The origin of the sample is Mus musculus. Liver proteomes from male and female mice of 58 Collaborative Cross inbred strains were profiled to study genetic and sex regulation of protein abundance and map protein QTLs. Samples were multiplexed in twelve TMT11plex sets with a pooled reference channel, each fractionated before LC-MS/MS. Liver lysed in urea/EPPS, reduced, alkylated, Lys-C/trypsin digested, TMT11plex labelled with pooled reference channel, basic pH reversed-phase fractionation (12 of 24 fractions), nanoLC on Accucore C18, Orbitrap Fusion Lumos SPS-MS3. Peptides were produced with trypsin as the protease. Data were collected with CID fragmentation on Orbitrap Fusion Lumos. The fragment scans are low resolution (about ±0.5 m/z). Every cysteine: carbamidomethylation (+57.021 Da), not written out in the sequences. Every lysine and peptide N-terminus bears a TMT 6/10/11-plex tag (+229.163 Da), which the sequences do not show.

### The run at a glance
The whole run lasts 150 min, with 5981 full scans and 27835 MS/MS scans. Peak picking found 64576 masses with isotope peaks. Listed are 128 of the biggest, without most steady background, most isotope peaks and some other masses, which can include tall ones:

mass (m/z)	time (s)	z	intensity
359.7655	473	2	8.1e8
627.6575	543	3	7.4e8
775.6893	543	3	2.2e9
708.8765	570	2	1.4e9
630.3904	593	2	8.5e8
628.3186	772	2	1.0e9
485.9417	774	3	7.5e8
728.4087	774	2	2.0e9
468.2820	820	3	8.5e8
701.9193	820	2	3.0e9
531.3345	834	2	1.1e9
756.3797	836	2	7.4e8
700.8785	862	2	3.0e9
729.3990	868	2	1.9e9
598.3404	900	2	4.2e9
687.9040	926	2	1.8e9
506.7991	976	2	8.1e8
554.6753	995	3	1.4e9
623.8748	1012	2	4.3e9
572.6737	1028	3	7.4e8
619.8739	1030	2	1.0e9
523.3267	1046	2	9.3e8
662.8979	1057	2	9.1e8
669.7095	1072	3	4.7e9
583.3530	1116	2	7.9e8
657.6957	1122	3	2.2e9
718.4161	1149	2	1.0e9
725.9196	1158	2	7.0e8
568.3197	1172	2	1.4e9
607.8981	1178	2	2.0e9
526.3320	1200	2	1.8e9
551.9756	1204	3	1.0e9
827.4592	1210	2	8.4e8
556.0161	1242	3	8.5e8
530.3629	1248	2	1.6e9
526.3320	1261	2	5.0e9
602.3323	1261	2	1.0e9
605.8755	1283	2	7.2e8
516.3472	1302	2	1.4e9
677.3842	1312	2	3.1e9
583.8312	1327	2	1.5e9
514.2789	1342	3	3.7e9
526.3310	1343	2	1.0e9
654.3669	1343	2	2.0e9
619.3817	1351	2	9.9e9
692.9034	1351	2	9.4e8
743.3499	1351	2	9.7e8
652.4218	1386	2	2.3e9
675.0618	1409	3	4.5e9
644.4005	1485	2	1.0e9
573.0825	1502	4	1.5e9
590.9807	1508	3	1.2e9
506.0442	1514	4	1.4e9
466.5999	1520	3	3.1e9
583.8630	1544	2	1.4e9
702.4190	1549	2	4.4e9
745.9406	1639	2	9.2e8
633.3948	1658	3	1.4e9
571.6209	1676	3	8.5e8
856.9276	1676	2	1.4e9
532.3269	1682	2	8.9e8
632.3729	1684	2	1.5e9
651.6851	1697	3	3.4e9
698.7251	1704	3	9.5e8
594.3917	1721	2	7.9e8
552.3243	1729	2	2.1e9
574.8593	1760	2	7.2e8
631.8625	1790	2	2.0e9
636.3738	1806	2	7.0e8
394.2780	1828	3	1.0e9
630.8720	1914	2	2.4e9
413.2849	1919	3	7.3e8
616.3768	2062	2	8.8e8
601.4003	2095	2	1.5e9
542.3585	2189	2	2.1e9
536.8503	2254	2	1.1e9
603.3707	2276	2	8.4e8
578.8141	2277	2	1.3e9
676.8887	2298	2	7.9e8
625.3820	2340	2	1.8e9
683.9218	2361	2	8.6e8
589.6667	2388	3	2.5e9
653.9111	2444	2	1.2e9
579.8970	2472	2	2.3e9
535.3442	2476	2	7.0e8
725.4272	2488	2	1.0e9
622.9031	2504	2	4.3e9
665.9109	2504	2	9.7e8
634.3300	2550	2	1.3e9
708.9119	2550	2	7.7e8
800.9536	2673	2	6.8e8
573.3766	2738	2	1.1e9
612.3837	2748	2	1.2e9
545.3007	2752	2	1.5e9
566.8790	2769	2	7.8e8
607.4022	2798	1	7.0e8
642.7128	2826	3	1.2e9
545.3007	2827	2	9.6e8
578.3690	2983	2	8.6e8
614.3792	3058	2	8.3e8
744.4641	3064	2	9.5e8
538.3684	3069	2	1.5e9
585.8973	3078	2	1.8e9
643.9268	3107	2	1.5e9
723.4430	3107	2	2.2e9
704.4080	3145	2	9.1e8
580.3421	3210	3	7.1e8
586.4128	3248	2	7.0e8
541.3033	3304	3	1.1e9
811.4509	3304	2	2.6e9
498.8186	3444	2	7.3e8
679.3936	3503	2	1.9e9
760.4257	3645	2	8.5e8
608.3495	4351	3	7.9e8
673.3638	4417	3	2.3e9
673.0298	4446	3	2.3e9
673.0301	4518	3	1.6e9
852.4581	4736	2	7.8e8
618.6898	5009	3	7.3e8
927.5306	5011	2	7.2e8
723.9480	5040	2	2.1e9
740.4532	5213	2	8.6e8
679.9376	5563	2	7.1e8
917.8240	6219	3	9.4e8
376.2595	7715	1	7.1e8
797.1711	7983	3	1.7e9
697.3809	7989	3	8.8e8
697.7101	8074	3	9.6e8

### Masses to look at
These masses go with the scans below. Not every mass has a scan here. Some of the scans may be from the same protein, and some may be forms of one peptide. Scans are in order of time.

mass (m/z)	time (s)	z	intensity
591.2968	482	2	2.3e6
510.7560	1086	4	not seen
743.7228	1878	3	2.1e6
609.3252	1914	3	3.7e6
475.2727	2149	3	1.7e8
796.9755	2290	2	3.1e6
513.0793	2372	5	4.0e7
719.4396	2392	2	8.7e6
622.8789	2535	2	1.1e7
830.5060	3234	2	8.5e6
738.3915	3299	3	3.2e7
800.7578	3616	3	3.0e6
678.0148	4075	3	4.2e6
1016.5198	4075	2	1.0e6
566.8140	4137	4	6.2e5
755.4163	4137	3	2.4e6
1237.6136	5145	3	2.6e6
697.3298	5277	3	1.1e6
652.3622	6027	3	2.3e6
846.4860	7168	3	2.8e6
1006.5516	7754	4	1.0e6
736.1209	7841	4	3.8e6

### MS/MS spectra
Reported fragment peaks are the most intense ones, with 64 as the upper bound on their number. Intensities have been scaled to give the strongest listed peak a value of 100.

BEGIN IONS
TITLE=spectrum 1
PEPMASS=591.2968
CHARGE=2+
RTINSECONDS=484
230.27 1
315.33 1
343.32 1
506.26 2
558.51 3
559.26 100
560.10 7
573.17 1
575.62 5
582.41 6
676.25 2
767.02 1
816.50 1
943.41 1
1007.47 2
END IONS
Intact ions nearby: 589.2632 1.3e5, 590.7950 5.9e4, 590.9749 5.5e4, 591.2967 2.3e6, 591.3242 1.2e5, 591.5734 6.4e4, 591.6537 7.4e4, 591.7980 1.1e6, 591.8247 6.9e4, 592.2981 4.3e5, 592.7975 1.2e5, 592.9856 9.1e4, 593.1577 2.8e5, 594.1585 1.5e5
Putative peptide: IM(+15.99)GEAMER, probability 0.80
From: Threonine--tRNA ligase 1, cytoplasmic (Tars1, Q9D0R2), if the peptide is right
Ions assigned: 315.33 -> a1; 343.32 -> b1; 506.26 -> y4; 582.41 -> precursor-H2O++; 676.25 -> b4; 1007.47 -> b7

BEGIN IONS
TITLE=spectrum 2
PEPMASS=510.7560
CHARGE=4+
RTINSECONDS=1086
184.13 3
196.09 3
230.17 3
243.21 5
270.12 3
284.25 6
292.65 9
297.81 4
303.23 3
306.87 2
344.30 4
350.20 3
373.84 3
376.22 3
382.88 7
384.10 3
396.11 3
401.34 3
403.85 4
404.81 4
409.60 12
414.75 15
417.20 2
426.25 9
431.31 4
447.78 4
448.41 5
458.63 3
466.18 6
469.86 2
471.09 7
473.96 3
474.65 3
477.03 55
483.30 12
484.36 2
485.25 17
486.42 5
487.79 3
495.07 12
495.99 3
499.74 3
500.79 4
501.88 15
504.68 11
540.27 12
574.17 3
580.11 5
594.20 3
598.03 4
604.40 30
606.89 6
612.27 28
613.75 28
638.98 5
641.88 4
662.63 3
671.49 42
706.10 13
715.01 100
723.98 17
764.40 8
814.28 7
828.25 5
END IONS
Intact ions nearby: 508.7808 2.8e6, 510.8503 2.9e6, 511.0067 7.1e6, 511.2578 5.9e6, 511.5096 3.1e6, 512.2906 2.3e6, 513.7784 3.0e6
Putative peptide: PWVSDFNHPHYQAGR, probability 0.99
From: Cytosolic non-specific dipeptidase (Cndp2, Q9D1A2)
Ions assigned: 303.23 -> y3; 409.60 -> y10+++; 414.75 -> y7++; 431.31 -> y4; 477.03 -> y12+++; 483.30 -> y8++ or b10+++; 485.25 -> a2; 540.27 -> y9++; 612.27 -> b3; 613.75 -> y10++; 671.49 -> y11++; 706.10 -> y12-H2O++; 715.01 -> y12++; 723.98 -> b10++; 764.40 -> y13++

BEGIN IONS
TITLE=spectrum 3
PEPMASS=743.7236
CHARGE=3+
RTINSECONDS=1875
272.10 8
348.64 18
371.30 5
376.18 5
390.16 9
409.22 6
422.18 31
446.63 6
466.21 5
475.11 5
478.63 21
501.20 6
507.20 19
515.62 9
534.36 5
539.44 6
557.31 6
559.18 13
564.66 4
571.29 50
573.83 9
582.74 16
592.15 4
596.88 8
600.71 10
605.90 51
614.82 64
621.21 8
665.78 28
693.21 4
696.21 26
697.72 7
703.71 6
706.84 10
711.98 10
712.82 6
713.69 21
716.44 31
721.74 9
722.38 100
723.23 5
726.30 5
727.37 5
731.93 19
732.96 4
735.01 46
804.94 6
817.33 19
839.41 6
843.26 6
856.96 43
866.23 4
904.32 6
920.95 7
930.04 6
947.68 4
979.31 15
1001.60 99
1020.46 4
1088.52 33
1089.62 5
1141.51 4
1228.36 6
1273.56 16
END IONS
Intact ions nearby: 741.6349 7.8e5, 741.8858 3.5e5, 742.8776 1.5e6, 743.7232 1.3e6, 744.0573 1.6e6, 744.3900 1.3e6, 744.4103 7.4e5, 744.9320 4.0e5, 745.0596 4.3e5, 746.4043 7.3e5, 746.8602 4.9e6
Putative peptide: SLEHM(+15.99)LGQSPSPVSYVPR, probability 0.99
From: UDP-glucuronosyltransferase 1A6 (Ugt1a6, Q64435)
Ions assigned: 272.10 -> y2; 348.64 -> b4++; 409.22 -> y7++; 422.18 -> b5++; 478.63 -> b6++; 501.20 -> y9++; 507.20 -> b7++; 559.18 -> b3; 571.29 -> b8++; 600.71 -> y16+++ or y11-NH3++; 605.90 -> b9-H2O++; 614.82 -> b9++; 621.21 -> y5; 696.21 -> b4; 697.72 -> b11-H2O++; 706.84 -> b11++; 804.94 -> b13++; 817.33 -> y7; 839.41 -> b14-H2O++; 843.26 -> b5; 904.32 -> y8; 920.95 -> b15-H2O++; 930.04 -> b15++; 979.31 -> b16++; 1001.60 -> y9; 1088.52 -> y10; 1089.62 -> y10 M+1; 1141.51 -> b8; 1273.56 -> y12

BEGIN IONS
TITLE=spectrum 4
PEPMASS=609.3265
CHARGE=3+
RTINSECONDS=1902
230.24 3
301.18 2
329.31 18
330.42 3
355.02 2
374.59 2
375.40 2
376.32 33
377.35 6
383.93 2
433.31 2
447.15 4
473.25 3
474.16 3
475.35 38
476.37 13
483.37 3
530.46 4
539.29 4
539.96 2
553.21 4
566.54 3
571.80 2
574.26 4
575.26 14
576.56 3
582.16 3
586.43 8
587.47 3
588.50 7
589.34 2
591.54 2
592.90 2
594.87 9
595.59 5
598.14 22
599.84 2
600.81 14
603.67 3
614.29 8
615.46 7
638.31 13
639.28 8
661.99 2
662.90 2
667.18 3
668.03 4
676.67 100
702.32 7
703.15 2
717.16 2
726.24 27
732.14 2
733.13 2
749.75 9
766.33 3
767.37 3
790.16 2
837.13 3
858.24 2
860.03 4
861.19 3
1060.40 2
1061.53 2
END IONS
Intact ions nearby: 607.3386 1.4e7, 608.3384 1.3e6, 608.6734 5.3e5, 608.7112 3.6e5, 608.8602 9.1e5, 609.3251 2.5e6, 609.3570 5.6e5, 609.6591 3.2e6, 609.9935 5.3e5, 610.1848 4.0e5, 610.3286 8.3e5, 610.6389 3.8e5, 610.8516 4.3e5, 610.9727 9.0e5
Putative peptide: VPGMPM(+15.99)SDQYVK, probability 0.90 or VPGM(+15.99)PMSDQYVK, probability 0.05
Same sequence; the site is what is uncertain.
From: AP-3 complex subunit delta-1 (Ap3d1, O54774)
Ions assigned for the leading candidate: 329.31 -> b1; 376.32 -> y1; 377.35 -> y1 M+1; 383.93 -> y4++; 473.25 -> b7++; 475.35 -> y2; 476.37 -> y2 M+1; 483.37 -> b3; 594.87 -> b9++; 598.14 -> y8-H2O++ or y8-NH3++; 614.29 -> b4; 638.31 -> y3; 676.67 -> b10++; 726.24 -> b11++; 749.75 -> y11++; 766.33 -> y4

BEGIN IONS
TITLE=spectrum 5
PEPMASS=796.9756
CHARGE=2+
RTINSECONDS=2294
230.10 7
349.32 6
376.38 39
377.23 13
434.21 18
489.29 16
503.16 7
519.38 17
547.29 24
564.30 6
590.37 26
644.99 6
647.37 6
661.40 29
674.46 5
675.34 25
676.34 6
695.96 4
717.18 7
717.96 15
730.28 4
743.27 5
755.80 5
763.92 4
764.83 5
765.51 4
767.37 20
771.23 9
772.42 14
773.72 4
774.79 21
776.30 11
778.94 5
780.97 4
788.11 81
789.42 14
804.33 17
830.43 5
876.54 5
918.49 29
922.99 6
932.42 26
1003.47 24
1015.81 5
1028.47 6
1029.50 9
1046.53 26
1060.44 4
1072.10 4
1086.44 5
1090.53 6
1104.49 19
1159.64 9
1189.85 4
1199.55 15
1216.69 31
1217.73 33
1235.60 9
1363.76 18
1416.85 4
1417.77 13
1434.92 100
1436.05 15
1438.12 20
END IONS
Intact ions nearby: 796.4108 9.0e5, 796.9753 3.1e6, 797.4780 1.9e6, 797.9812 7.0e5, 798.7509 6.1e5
Putative peptide: FGLQEQATLK, probability 0.99
From: Cholesterol 24-hydroxylase (Cyp46a1, Q9WVK8)
Ions assigned: 349.32 -> a1; 376.38 -> y1; 377.23 -> b1; 434.21 -> b2; 489.29 -> y2; 519.38 -> a3; 547.29 -> b3; 590.37 -> y3; 647.37 -> a4; 661.40 -> y4; 675.34 -> b4; 676.34 -> b4 M+1; 772.42 -> y5-NH3; 788.11 -> precursor-H2O++; 789.42 -> y5; 804.33 -> b5; 918.49 -> y6; 932.42 -> b6; 1003.47 -> b7; 1028.47 -> y7-H2O; 1029.50 -> y7-NH3; 1046.53 -> y7; 1086.44 -> b8-H2O; 1104.49 -> b8; 1159.64 -> y8; 1199.55 -> b9-H2O or y9-NH3; 1216.69 -> y9; 1217.73 -> b9

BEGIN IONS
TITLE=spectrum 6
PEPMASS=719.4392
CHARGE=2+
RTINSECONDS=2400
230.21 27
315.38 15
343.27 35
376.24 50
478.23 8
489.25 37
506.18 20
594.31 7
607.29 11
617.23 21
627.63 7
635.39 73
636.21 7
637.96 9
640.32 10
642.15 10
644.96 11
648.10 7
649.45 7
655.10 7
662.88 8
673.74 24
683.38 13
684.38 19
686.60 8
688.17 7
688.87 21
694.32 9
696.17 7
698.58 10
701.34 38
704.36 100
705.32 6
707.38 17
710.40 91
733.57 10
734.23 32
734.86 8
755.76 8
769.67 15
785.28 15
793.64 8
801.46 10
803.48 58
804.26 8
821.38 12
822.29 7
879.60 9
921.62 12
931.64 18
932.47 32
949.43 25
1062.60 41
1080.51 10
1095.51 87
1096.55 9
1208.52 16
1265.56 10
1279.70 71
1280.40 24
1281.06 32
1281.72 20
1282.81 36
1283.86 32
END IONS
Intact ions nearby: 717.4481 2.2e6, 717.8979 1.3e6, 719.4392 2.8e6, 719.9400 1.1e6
Putative peptide: LYEVSQLK, probability 0.99
From: Cytosolic non-specific dipeptidase (Cndp2, Q9D1A2)
Ions assigned: 343.27 -> b1; 376.24 -> y1; 478.23 -> a2; 489.25 -> y2; 506.18 -> b2; 607.29 -> a3; 617.23 -> y3 or b3-H2O; 635.39 -> b3; 636.21 -> b3 M+1; 704.36 -> y4; 705.32 -> y4 M+1; 710.40 -> precursor-H2O++; 734.23 -> b4; 803.48 -> y5; 821.38 -> b5; 822.29 -> b5 M+1; 932.47 -> y6; 949.43 -> b6; 1062.60 -> b7; 1095.51 -> y7; 1096.55 -> y7 M+1

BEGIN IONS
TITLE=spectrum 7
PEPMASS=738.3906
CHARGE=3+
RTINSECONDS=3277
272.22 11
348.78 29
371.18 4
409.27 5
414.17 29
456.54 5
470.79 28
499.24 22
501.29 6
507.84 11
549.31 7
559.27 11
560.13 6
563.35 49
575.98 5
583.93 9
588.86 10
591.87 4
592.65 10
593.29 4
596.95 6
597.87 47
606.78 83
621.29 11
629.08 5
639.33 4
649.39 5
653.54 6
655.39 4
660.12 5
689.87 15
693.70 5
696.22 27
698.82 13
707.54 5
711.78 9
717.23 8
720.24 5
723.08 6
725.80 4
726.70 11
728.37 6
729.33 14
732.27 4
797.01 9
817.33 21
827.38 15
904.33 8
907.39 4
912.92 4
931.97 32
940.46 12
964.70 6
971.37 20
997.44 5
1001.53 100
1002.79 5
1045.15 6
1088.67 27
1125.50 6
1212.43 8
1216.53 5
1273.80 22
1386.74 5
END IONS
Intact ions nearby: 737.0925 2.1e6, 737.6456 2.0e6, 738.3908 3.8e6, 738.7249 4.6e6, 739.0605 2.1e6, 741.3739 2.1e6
Relative to scan 3, this peptide measures about 16.00 Da lighter. The peaks in common include that scan's y5, y7, y7++, y8, y9, y9++, y10 and y12. Shifted by that mass, divided by the ion's charge: scan 3's b5 to 827.38, b5++ to 414.17, b6++ to 470.79, b7++ to 499.24, b8 to 1125.50.
Putative peptide: SLEHMLGQSPSPVSYVPR, probability 0.99
From: UDP-glucuronosyltransferase 1A6 (Ugt1a6, Q64435)
Ions assigned: 272.22 -> y2; 348.78 -> b4++; 371.18 -> y3; 409.27 -> y7++; 414.17 -> b5++; 470.79 -> b6++; 499.24 -> b7++; 501.29 -> y9++; 559.27 -> b3; 563.35 -> b8++; 597.87 -> b9-H2O++; 606.78 -> b9++; 621.29 -> y5; 655.39 -> b10++; 689.87 -> b11-H2O++; 693.70 -> y13++; 696.22 -> b4; 698.82 -> b11++; 720.24 -> y6; 797.01 -> b13++; 817.33 -> y7; 827.38 -> b5; 904.33 -> y8; 912.92 -> b15-H2O++; 940.46 -> b6; 971.37 -> b16++; 997.44 -> b7; 1001.53 -> y9; 1088.67 -> y10; 1125.50 -> b8; 1212.43 -> b9; 1216.53 -> y11; 1273.80 -> y12; 1386.74 -> y13

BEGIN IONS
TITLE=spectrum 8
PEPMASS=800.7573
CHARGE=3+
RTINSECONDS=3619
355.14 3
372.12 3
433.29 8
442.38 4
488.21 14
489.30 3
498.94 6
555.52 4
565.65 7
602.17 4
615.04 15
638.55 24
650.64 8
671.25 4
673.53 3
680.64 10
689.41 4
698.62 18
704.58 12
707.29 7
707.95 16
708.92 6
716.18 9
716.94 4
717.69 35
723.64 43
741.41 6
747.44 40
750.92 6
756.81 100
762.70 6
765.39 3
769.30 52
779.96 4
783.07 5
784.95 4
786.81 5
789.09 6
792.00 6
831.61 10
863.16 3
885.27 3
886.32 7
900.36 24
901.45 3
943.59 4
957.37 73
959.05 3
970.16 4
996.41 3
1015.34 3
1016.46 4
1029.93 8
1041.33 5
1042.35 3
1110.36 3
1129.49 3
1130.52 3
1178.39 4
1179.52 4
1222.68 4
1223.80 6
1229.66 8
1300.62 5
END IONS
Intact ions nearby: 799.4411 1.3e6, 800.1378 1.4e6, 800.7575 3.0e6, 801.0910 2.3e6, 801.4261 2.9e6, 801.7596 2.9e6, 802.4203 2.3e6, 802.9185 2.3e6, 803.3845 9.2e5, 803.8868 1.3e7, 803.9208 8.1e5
Putative peptide: IPEQSVLLLHACAHNPTGVD, probability 0.70
From: Aspartate aminotransferase, mitochondrial (Got2, P05202), if the peptide is right
Ions assigned: 488.21 -> y5; 489.30 -> y5 M+1; 602.17 -> y6; 638.55 -> b15+++; 680.64 -> b10++; 704.58 -> b17+++; 716.18 -> b11++; 723.64 -> b18+++; 756.81 -> b19+++; 831.61 -> b13++; 900.36 -> b14++; 957.37 -> b15++; 1029.93 -> y19++; 1041.33 -> y10; 1042.35 -> y10 M+1; 1178.39 -> y11; 1222.68 -> b9

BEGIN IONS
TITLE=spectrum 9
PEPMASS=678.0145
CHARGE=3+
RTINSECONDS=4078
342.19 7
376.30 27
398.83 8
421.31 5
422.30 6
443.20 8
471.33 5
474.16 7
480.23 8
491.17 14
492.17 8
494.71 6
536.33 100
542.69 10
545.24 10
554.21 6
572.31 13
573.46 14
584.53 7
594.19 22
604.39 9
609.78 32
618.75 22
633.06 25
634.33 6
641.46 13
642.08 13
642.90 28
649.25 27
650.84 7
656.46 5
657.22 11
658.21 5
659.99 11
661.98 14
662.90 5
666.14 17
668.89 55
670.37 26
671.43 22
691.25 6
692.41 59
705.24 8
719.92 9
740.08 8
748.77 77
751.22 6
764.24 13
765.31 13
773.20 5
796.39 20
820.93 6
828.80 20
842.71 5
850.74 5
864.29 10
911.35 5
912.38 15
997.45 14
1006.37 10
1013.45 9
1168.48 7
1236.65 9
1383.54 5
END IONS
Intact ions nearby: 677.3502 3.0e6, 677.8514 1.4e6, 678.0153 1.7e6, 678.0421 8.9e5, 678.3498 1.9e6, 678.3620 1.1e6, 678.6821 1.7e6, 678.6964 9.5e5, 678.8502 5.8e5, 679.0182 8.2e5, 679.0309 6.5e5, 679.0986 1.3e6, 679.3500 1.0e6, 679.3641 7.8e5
Putative peptide: YSNPPSMTEFLCK, probability 0.99
From: 1-acyl-sn-glycerol-3-phosphate acyltransferase epsilon (Agpat5, Q9D1E8)
Ions assigned: 376.30 -> y1; 398.83 -> y4++; 480.23 -> b2; 494.71 -> b7-H2O++; 536.33 -> y2; 545.24 -> b8-H2O++; 554.21 -> b8++; 594.19 -> b3; 609.78 -> b9-H2O++; 618.75 -> b9++; 649.25 -> y3; 691.25 -> b4; 692.41 -> b10++; 719.92 -> y10++; 740.08 -> b11-H2O++; 748.77 -> b11++; 796.39 -> y4; 828.80 -> b12++; 1006.37 -> b7; 1236.65 -> b9; 1383.54 -> b10

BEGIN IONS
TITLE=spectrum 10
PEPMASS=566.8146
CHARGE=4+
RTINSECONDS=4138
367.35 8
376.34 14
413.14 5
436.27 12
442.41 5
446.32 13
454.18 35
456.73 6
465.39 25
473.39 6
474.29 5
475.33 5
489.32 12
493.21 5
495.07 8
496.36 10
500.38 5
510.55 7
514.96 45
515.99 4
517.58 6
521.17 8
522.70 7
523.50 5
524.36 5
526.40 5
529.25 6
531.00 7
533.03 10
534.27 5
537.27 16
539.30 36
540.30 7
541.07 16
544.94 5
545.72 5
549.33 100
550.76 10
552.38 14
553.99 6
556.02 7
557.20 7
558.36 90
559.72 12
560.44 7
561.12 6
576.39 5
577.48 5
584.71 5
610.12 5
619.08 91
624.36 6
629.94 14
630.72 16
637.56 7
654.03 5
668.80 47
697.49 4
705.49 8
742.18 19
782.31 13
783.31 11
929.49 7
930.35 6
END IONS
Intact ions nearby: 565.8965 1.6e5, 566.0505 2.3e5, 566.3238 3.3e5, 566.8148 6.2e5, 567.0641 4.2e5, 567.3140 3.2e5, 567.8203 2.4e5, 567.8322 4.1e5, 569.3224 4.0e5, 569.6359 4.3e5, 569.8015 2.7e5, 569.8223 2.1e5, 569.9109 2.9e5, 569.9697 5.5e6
Putative peptide: LNPDLFVTGSYDHTVK, probability 0.98
From: U3 small nucleolar RNA-associated protein 15 homolog (Utp15, Q8C7V3)
Ions assigned: 376.34 -> y1; 465.39 -> b6++; 475.33 -> y2; 496.36 -> y6++; 514.96 -> b7++; 526.40 -> a3; 537.27 -> b3-NH3; 576.39 -> y3; 619.08 -> y9++; 668.80 -> y10++; 742.18 -> y11++; 782.31 -> b5; 929.49 -> b6

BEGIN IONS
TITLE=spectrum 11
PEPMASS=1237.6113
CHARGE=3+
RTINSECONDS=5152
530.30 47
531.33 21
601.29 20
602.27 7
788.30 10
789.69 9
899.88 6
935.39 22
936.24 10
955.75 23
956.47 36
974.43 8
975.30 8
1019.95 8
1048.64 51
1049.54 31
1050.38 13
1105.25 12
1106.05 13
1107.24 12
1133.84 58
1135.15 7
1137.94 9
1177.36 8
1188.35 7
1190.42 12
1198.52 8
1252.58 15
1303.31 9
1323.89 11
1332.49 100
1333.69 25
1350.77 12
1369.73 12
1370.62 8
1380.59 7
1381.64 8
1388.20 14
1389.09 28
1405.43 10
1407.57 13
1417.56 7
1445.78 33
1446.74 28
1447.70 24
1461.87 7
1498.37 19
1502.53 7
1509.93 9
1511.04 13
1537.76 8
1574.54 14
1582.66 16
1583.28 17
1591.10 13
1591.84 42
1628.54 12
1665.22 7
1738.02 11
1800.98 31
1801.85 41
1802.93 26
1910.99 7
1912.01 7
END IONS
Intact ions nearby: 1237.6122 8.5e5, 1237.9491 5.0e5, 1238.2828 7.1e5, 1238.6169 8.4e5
Putative peptide: NSSAQAFLGPENPEEPYLDGIN(+0.98)YNCVAPGK, probability 0.75 or NSSAQAFLGPENPEEPYLDGINYN(+0.98)CVAPGK, probability 0.10
Same sequence; the site is what is uncertain.
From: Structural maintenance of chromosomes protein 1A (Smc1a, Q9CU62)
Ions assigned for the leading candidate: 530.30 -> y3; 531.33 -> y3 M+1; 601.29 -> y4; 602.27 -> y4 M+1; 788.30 -> b6; 935.39 -> b7; 936.24 -> b7 M+1; 955.75 -> y15++; 974.43 -> y7; 1048.64 -> b8; 1049.54 -> b8 M+1; 1133.84 -> y18++; 1190.42 -> y19++; 1252.58 -> y9; 1332.49 -> y22++; 1389.09 -> y23++; 1445.78 -> b12; 1446.74 -> b12 M+1; 1537.76 -> y12; 1591.10 -> b27++; 1800.98 -> b15; 1801.85 -> b15 M+1; 1910.99 -> y15; 1912.01 -> y15 M+1

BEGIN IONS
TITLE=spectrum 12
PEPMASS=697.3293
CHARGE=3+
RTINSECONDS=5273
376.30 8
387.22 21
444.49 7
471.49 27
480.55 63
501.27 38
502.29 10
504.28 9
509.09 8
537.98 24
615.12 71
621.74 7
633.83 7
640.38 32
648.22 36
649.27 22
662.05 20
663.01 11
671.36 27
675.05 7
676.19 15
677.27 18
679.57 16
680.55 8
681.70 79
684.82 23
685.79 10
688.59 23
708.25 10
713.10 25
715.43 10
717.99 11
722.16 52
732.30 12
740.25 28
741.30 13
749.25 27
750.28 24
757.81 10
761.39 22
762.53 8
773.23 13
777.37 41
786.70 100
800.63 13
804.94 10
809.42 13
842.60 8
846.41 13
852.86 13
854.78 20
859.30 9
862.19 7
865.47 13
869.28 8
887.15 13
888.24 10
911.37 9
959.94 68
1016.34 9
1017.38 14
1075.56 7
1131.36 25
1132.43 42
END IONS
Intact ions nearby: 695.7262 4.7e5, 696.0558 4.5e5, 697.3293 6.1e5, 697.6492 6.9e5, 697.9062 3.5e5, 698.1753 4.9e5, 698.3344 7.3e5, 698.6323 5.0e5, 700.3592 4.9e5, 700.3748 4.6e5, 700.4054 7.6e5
Putative peptide: MDTYFEDPLTFNPDR, probability 0.99
From: Cholesterol 24-hydroxylase (Cyp46a1, Q9WVK8)
Ions assigned: 387.22 -> y3; 480.55 -> y8++; 501.27 -> y4; 502.29 -> y4 M+1; 537.98 -> y9++; 615.12 -> b8++; 648.22 -> y5; 671.36 -> b9++; 676.19 -> y11++; 722.16 -> b10++ or b4-H2O; 732.30 -> y6-NH3; 740.25 -> b4; 741.30 -> b4 M+1; 749.25 -> y6; 757.81 -> y12++; 852.86 -> b12++; 859.30 -> a5; 865.47 -> y14++; 869.28 -> b5-H2O; 1016.34 -> b6; 1131.36 -> b7

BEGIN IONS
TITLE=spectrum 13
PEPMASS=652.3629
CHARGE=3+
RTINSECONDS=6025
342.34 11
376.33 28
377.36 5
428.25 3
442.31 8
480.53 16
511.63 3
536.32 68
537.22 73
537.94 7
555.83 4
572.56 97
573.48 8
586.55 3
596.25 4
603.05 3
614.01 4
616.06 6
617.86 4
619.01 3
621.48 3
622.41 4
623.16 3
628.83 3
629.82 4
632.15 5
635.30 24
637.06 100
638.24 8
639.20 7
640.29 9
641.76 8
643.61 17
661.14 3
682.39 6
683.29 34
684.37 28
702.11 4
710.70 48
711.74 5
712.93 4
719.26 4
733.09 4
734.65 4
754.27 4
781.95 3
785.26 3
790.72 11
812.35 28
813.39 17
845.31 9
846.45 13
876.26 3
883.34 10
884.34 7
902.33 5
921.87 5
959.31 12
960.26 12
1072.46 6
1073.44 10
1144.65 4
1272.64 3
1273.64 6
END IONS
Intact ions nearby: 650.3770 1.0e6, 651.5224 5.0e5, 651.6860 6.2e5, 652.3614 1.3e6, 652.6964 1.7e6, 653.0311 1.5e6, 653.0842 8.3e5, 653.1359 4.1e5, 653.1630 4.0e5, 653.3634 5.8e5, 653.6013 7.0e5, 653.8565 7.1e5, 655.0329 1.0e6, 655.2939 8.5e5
Putative peptide: EYLPIGGLAEFCK, probability 0.99
From: Aspartate aminotransferase, mitochondrial (Got2, P05202)
Ions assigned: 342.34 -> y3++; 376.33 -> y1; 377.36 -> y1 M+1; 442.31 -> y5++; 480.53 -> b7++; 536.32 -> y2; 537.22 -> b8++; 555.83 -> y8++; 572.56 -> b9++; 635.30 -> b3; 637.06 -> b10++; 683.29 -> y3; 710.70 -> b11++; 790.72 -> b12++; 812.35 -> y4; 813.39 -> y4 M+1; 845.31 -> b5; 883.34 -> y5; 884.34 -> y5 M+1; 902.33 -> b6; 959.31 -> b7; 1072.46 -> b8; 1272.64 -> b10

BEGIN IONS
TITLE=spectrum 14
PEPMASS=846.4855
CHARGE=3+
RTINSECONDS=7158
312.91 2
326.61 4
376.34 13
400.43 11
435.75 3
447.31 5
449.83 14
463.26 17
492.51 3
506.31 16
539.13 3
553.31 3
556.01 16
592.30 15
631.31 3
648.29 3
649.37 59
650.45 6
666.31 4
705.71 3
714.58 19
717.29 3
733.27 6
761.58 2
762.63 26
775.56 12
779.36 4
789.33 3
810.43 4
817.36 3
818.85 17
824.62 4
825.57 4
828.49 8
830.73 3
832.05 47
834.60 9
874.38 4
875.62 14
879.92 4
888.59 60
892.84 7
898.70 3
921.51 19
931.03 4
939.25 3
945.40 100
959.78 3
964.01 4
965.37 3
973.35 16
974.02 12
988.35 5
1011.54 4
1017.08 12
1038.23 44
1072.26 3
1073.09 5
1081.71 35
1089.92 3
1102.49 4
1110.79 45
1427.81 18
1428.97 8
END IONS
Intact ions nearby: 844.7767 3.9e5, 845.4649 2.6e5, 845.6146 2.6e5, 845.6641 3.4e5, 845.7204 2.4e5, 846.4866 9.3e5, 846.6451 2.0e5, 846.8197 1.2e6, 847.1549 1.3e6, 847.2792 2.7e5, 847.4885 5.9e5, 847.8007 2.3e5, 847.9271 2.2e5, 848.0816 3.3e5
Putative peptide: GHDIM(+15.99)VLVPEVNLLLGESK, probability 0.99
From: UDP-glucuronosyltransferase 1A6 (Ugt1a6, Q64435)
Ions assigned: 376.34 -> y1; 400.43 -> b5++; 449.83 -> b6++; 463.26 -> y2; 506.31 -> b7++; 539.13 -> b3; 556.01 -> b8++; 592.30 -> y3; 631.31 -> y4-H2O; 649.37 -> y4; 650.45 -> y4 M+1; 714.58 -> y11++; 762.63 -> y5; 775.56 -> b12++; 832.05 -> b13++; 875.62 -> y6; 888.59 -> b14++; 945.40 -> b15++; 973.35 -> b16++; 1011.54 -> b7; 1038.23 -> b17++; 1081.71 -> b18++; 1110.79 -> b8; 1427.81 -> y11; 1428.97 -> y11 M+1

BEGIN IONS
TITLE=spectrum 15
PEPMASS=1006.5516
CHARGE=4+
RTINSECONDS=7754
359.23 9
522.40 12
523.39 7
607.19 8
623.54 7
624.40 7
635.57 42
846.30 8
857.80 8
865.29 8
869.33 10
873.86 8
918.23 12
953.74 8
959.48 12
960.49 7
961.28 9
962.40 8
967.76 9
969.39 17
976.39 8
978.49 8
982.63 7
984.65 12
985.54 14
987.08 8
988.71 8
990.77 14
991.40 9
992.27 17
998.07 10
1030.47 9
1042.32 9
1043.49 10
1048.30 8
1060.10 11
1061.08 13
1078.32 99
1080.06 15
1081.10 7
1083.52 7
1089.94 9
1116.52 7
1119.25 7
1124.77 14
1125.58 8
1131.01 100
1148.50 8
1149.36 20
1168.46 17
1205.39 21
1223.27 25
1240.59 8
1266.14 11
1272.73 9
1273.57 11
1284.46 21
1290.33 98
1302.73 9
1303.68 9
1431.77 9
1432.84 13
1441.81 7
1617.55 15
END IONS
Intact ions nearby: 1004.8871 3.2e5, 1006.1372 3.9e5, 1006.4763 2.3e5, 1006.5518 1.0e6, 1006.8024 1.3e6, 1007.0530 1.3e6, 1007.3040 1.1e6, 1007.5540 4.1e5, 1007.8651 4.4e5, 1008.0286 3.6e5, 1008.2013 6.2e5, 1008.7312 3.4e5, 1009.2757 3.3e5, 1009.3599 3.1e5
Against scan 13, the neutral mass is about 2068.11 Da heavier. The peaks in common include scan 13's b3, b7 and b10.
Putative peptide: EYLPIGGLAEFCKASAELALGENNEVLKSGR, probability 0.98
From: Aspartate aminotransferase, mitochondrial (Got2, P05202)
Ions assigned: 359.23 -> b1; 522.40 -> b2; 623.54 -> y9++; 635.57 -> b3; 865.29 -> y14++; 918.23 -> y21+++; 959.48 -> b7; 960.49 -> b7 M+1; 961.28 -> y22+++; 969.39 -> b13++; 1048.30 -> b15++; 1083.52 -> b16++; 1148.50 -> b17++; 1168.46 -> y29+++; 1240.59 -> b19++; 1272.73 -> b10; 1302.73 -> y20++; 1431.77 -> y11

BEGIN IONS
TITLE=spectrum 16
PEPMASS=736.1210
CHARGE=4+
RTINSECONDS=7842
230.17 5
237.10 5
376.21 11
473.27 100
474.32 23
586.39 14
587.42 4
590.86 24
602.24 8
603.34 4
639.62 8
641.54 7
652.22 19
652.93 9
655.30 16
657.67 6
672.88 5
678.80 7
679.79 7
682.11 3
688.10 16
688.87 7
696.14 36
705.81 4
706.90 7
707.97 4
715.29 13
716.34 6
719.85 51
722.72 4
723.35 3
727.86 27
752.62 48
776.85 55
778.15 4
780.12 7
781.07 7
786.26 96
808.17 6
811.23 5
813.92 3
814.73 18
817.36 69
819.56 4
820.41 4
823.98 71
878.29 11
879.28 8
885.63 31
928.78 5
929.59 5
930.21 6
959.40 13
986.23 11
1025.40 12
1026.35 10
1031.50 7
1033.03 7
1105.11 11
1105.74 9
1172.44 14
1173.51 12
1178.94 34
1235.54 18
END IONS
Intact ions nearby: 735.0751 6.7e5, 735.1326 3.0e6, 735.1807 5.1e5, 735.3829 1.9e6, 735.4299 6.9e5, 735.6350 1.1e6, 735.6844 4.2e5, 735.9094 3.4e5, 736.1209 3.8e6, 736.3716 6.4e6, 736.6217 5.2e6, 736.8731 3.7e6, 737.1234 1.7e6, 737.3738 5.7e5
Putative peptide: no peptide assigned

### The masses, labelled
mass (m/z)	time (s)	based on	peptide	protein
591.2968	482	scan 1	IM(+15.99)GEAMER (uncertain)	Tars1, if the peptide is right
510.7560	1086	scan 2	PWVSDFNHPHYQAGR	Cndp2
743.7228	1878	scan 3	SLEHM(+15.99)LGQSPSPVSYVPR	Ugt1a6
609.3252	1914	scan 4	VPGMPM(+15.99)SDQYVK (site uncertain)	Ap3d1
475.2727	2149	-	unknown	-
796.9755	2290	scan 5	FGLQEQATLK	Cyp46a1
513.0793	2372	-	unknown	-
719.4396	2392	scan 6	LYEVSQLK	Cndp2
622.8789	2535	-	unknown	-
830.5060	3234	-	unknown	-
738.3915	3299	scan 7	SLEHMLGQSPSPVSYVPR	Ugt1a6
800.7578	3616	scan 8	IPEQSVLLLHACAHNPTGVD (uncertain)	Got2, if the peptide is right
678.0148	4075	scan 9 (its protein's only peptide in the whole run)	YSNPPSMTEFLCK	Agpat5 (rests on one peptide)
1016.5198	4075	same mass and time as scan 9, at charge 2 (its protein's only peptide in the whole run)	YSNPPSMTEFLCK	Agpat5 (rests on one peptide)
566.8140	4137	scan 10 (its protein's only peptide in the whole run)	LNPDLFVTGSYDHTVK	Utp15 (rests on one peptide)
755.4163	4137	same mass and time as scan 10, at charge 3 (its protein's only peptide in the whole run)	LNPDLFVTGSYDHTVK	Utp15 (rests on one peptide)
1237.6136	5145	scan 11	NSSAQAFLGPENPEEPYLDGIN(+0.98)YNCVAPGK (site uncertain)	Smc1a
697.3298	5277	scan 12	MDTYFEDPLTFNPDR	Cyp46a1
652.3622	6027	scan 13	EYLPIGGLAEFCK	Got2
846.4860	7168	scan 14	GHDIM(+15.99)VLVPEVNLLLGESK	Ugt1a6
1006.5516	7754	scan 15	EYLPIGGLAEFCKASAELALGENNEVLKSGR	Got2
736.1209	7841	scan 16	unknown	-

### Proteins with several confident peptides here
- Scans 2 and 6: 2 peptides of Cytosolic non-specific dipeptidase (Cndp2, Q9D1A2). These scans cover residues 384-398 and 467-474 of its 475 residues.
- Scans 3, 7 and 14: 2 peptides of UDP-glucuronosyltransferase 1A6 (Ugt1a6, Q64435). These scans cover residues 53-71 and 177-194 of its 531 residues.
- Scans 5 and 12: 2 peptides of Cholesterol 24-hydroxylase (Cyp46a1, Q9WVK8). These scans cover residues 401-415 and 468-477 of its 500 residues.
- Scans 13 and 15: 2 peptides of Aspartate aminotransferase, mitochondrial (Got2, P05202). These scans cover residues 95-125 of its 430 residues. Scan 8 may belong here too.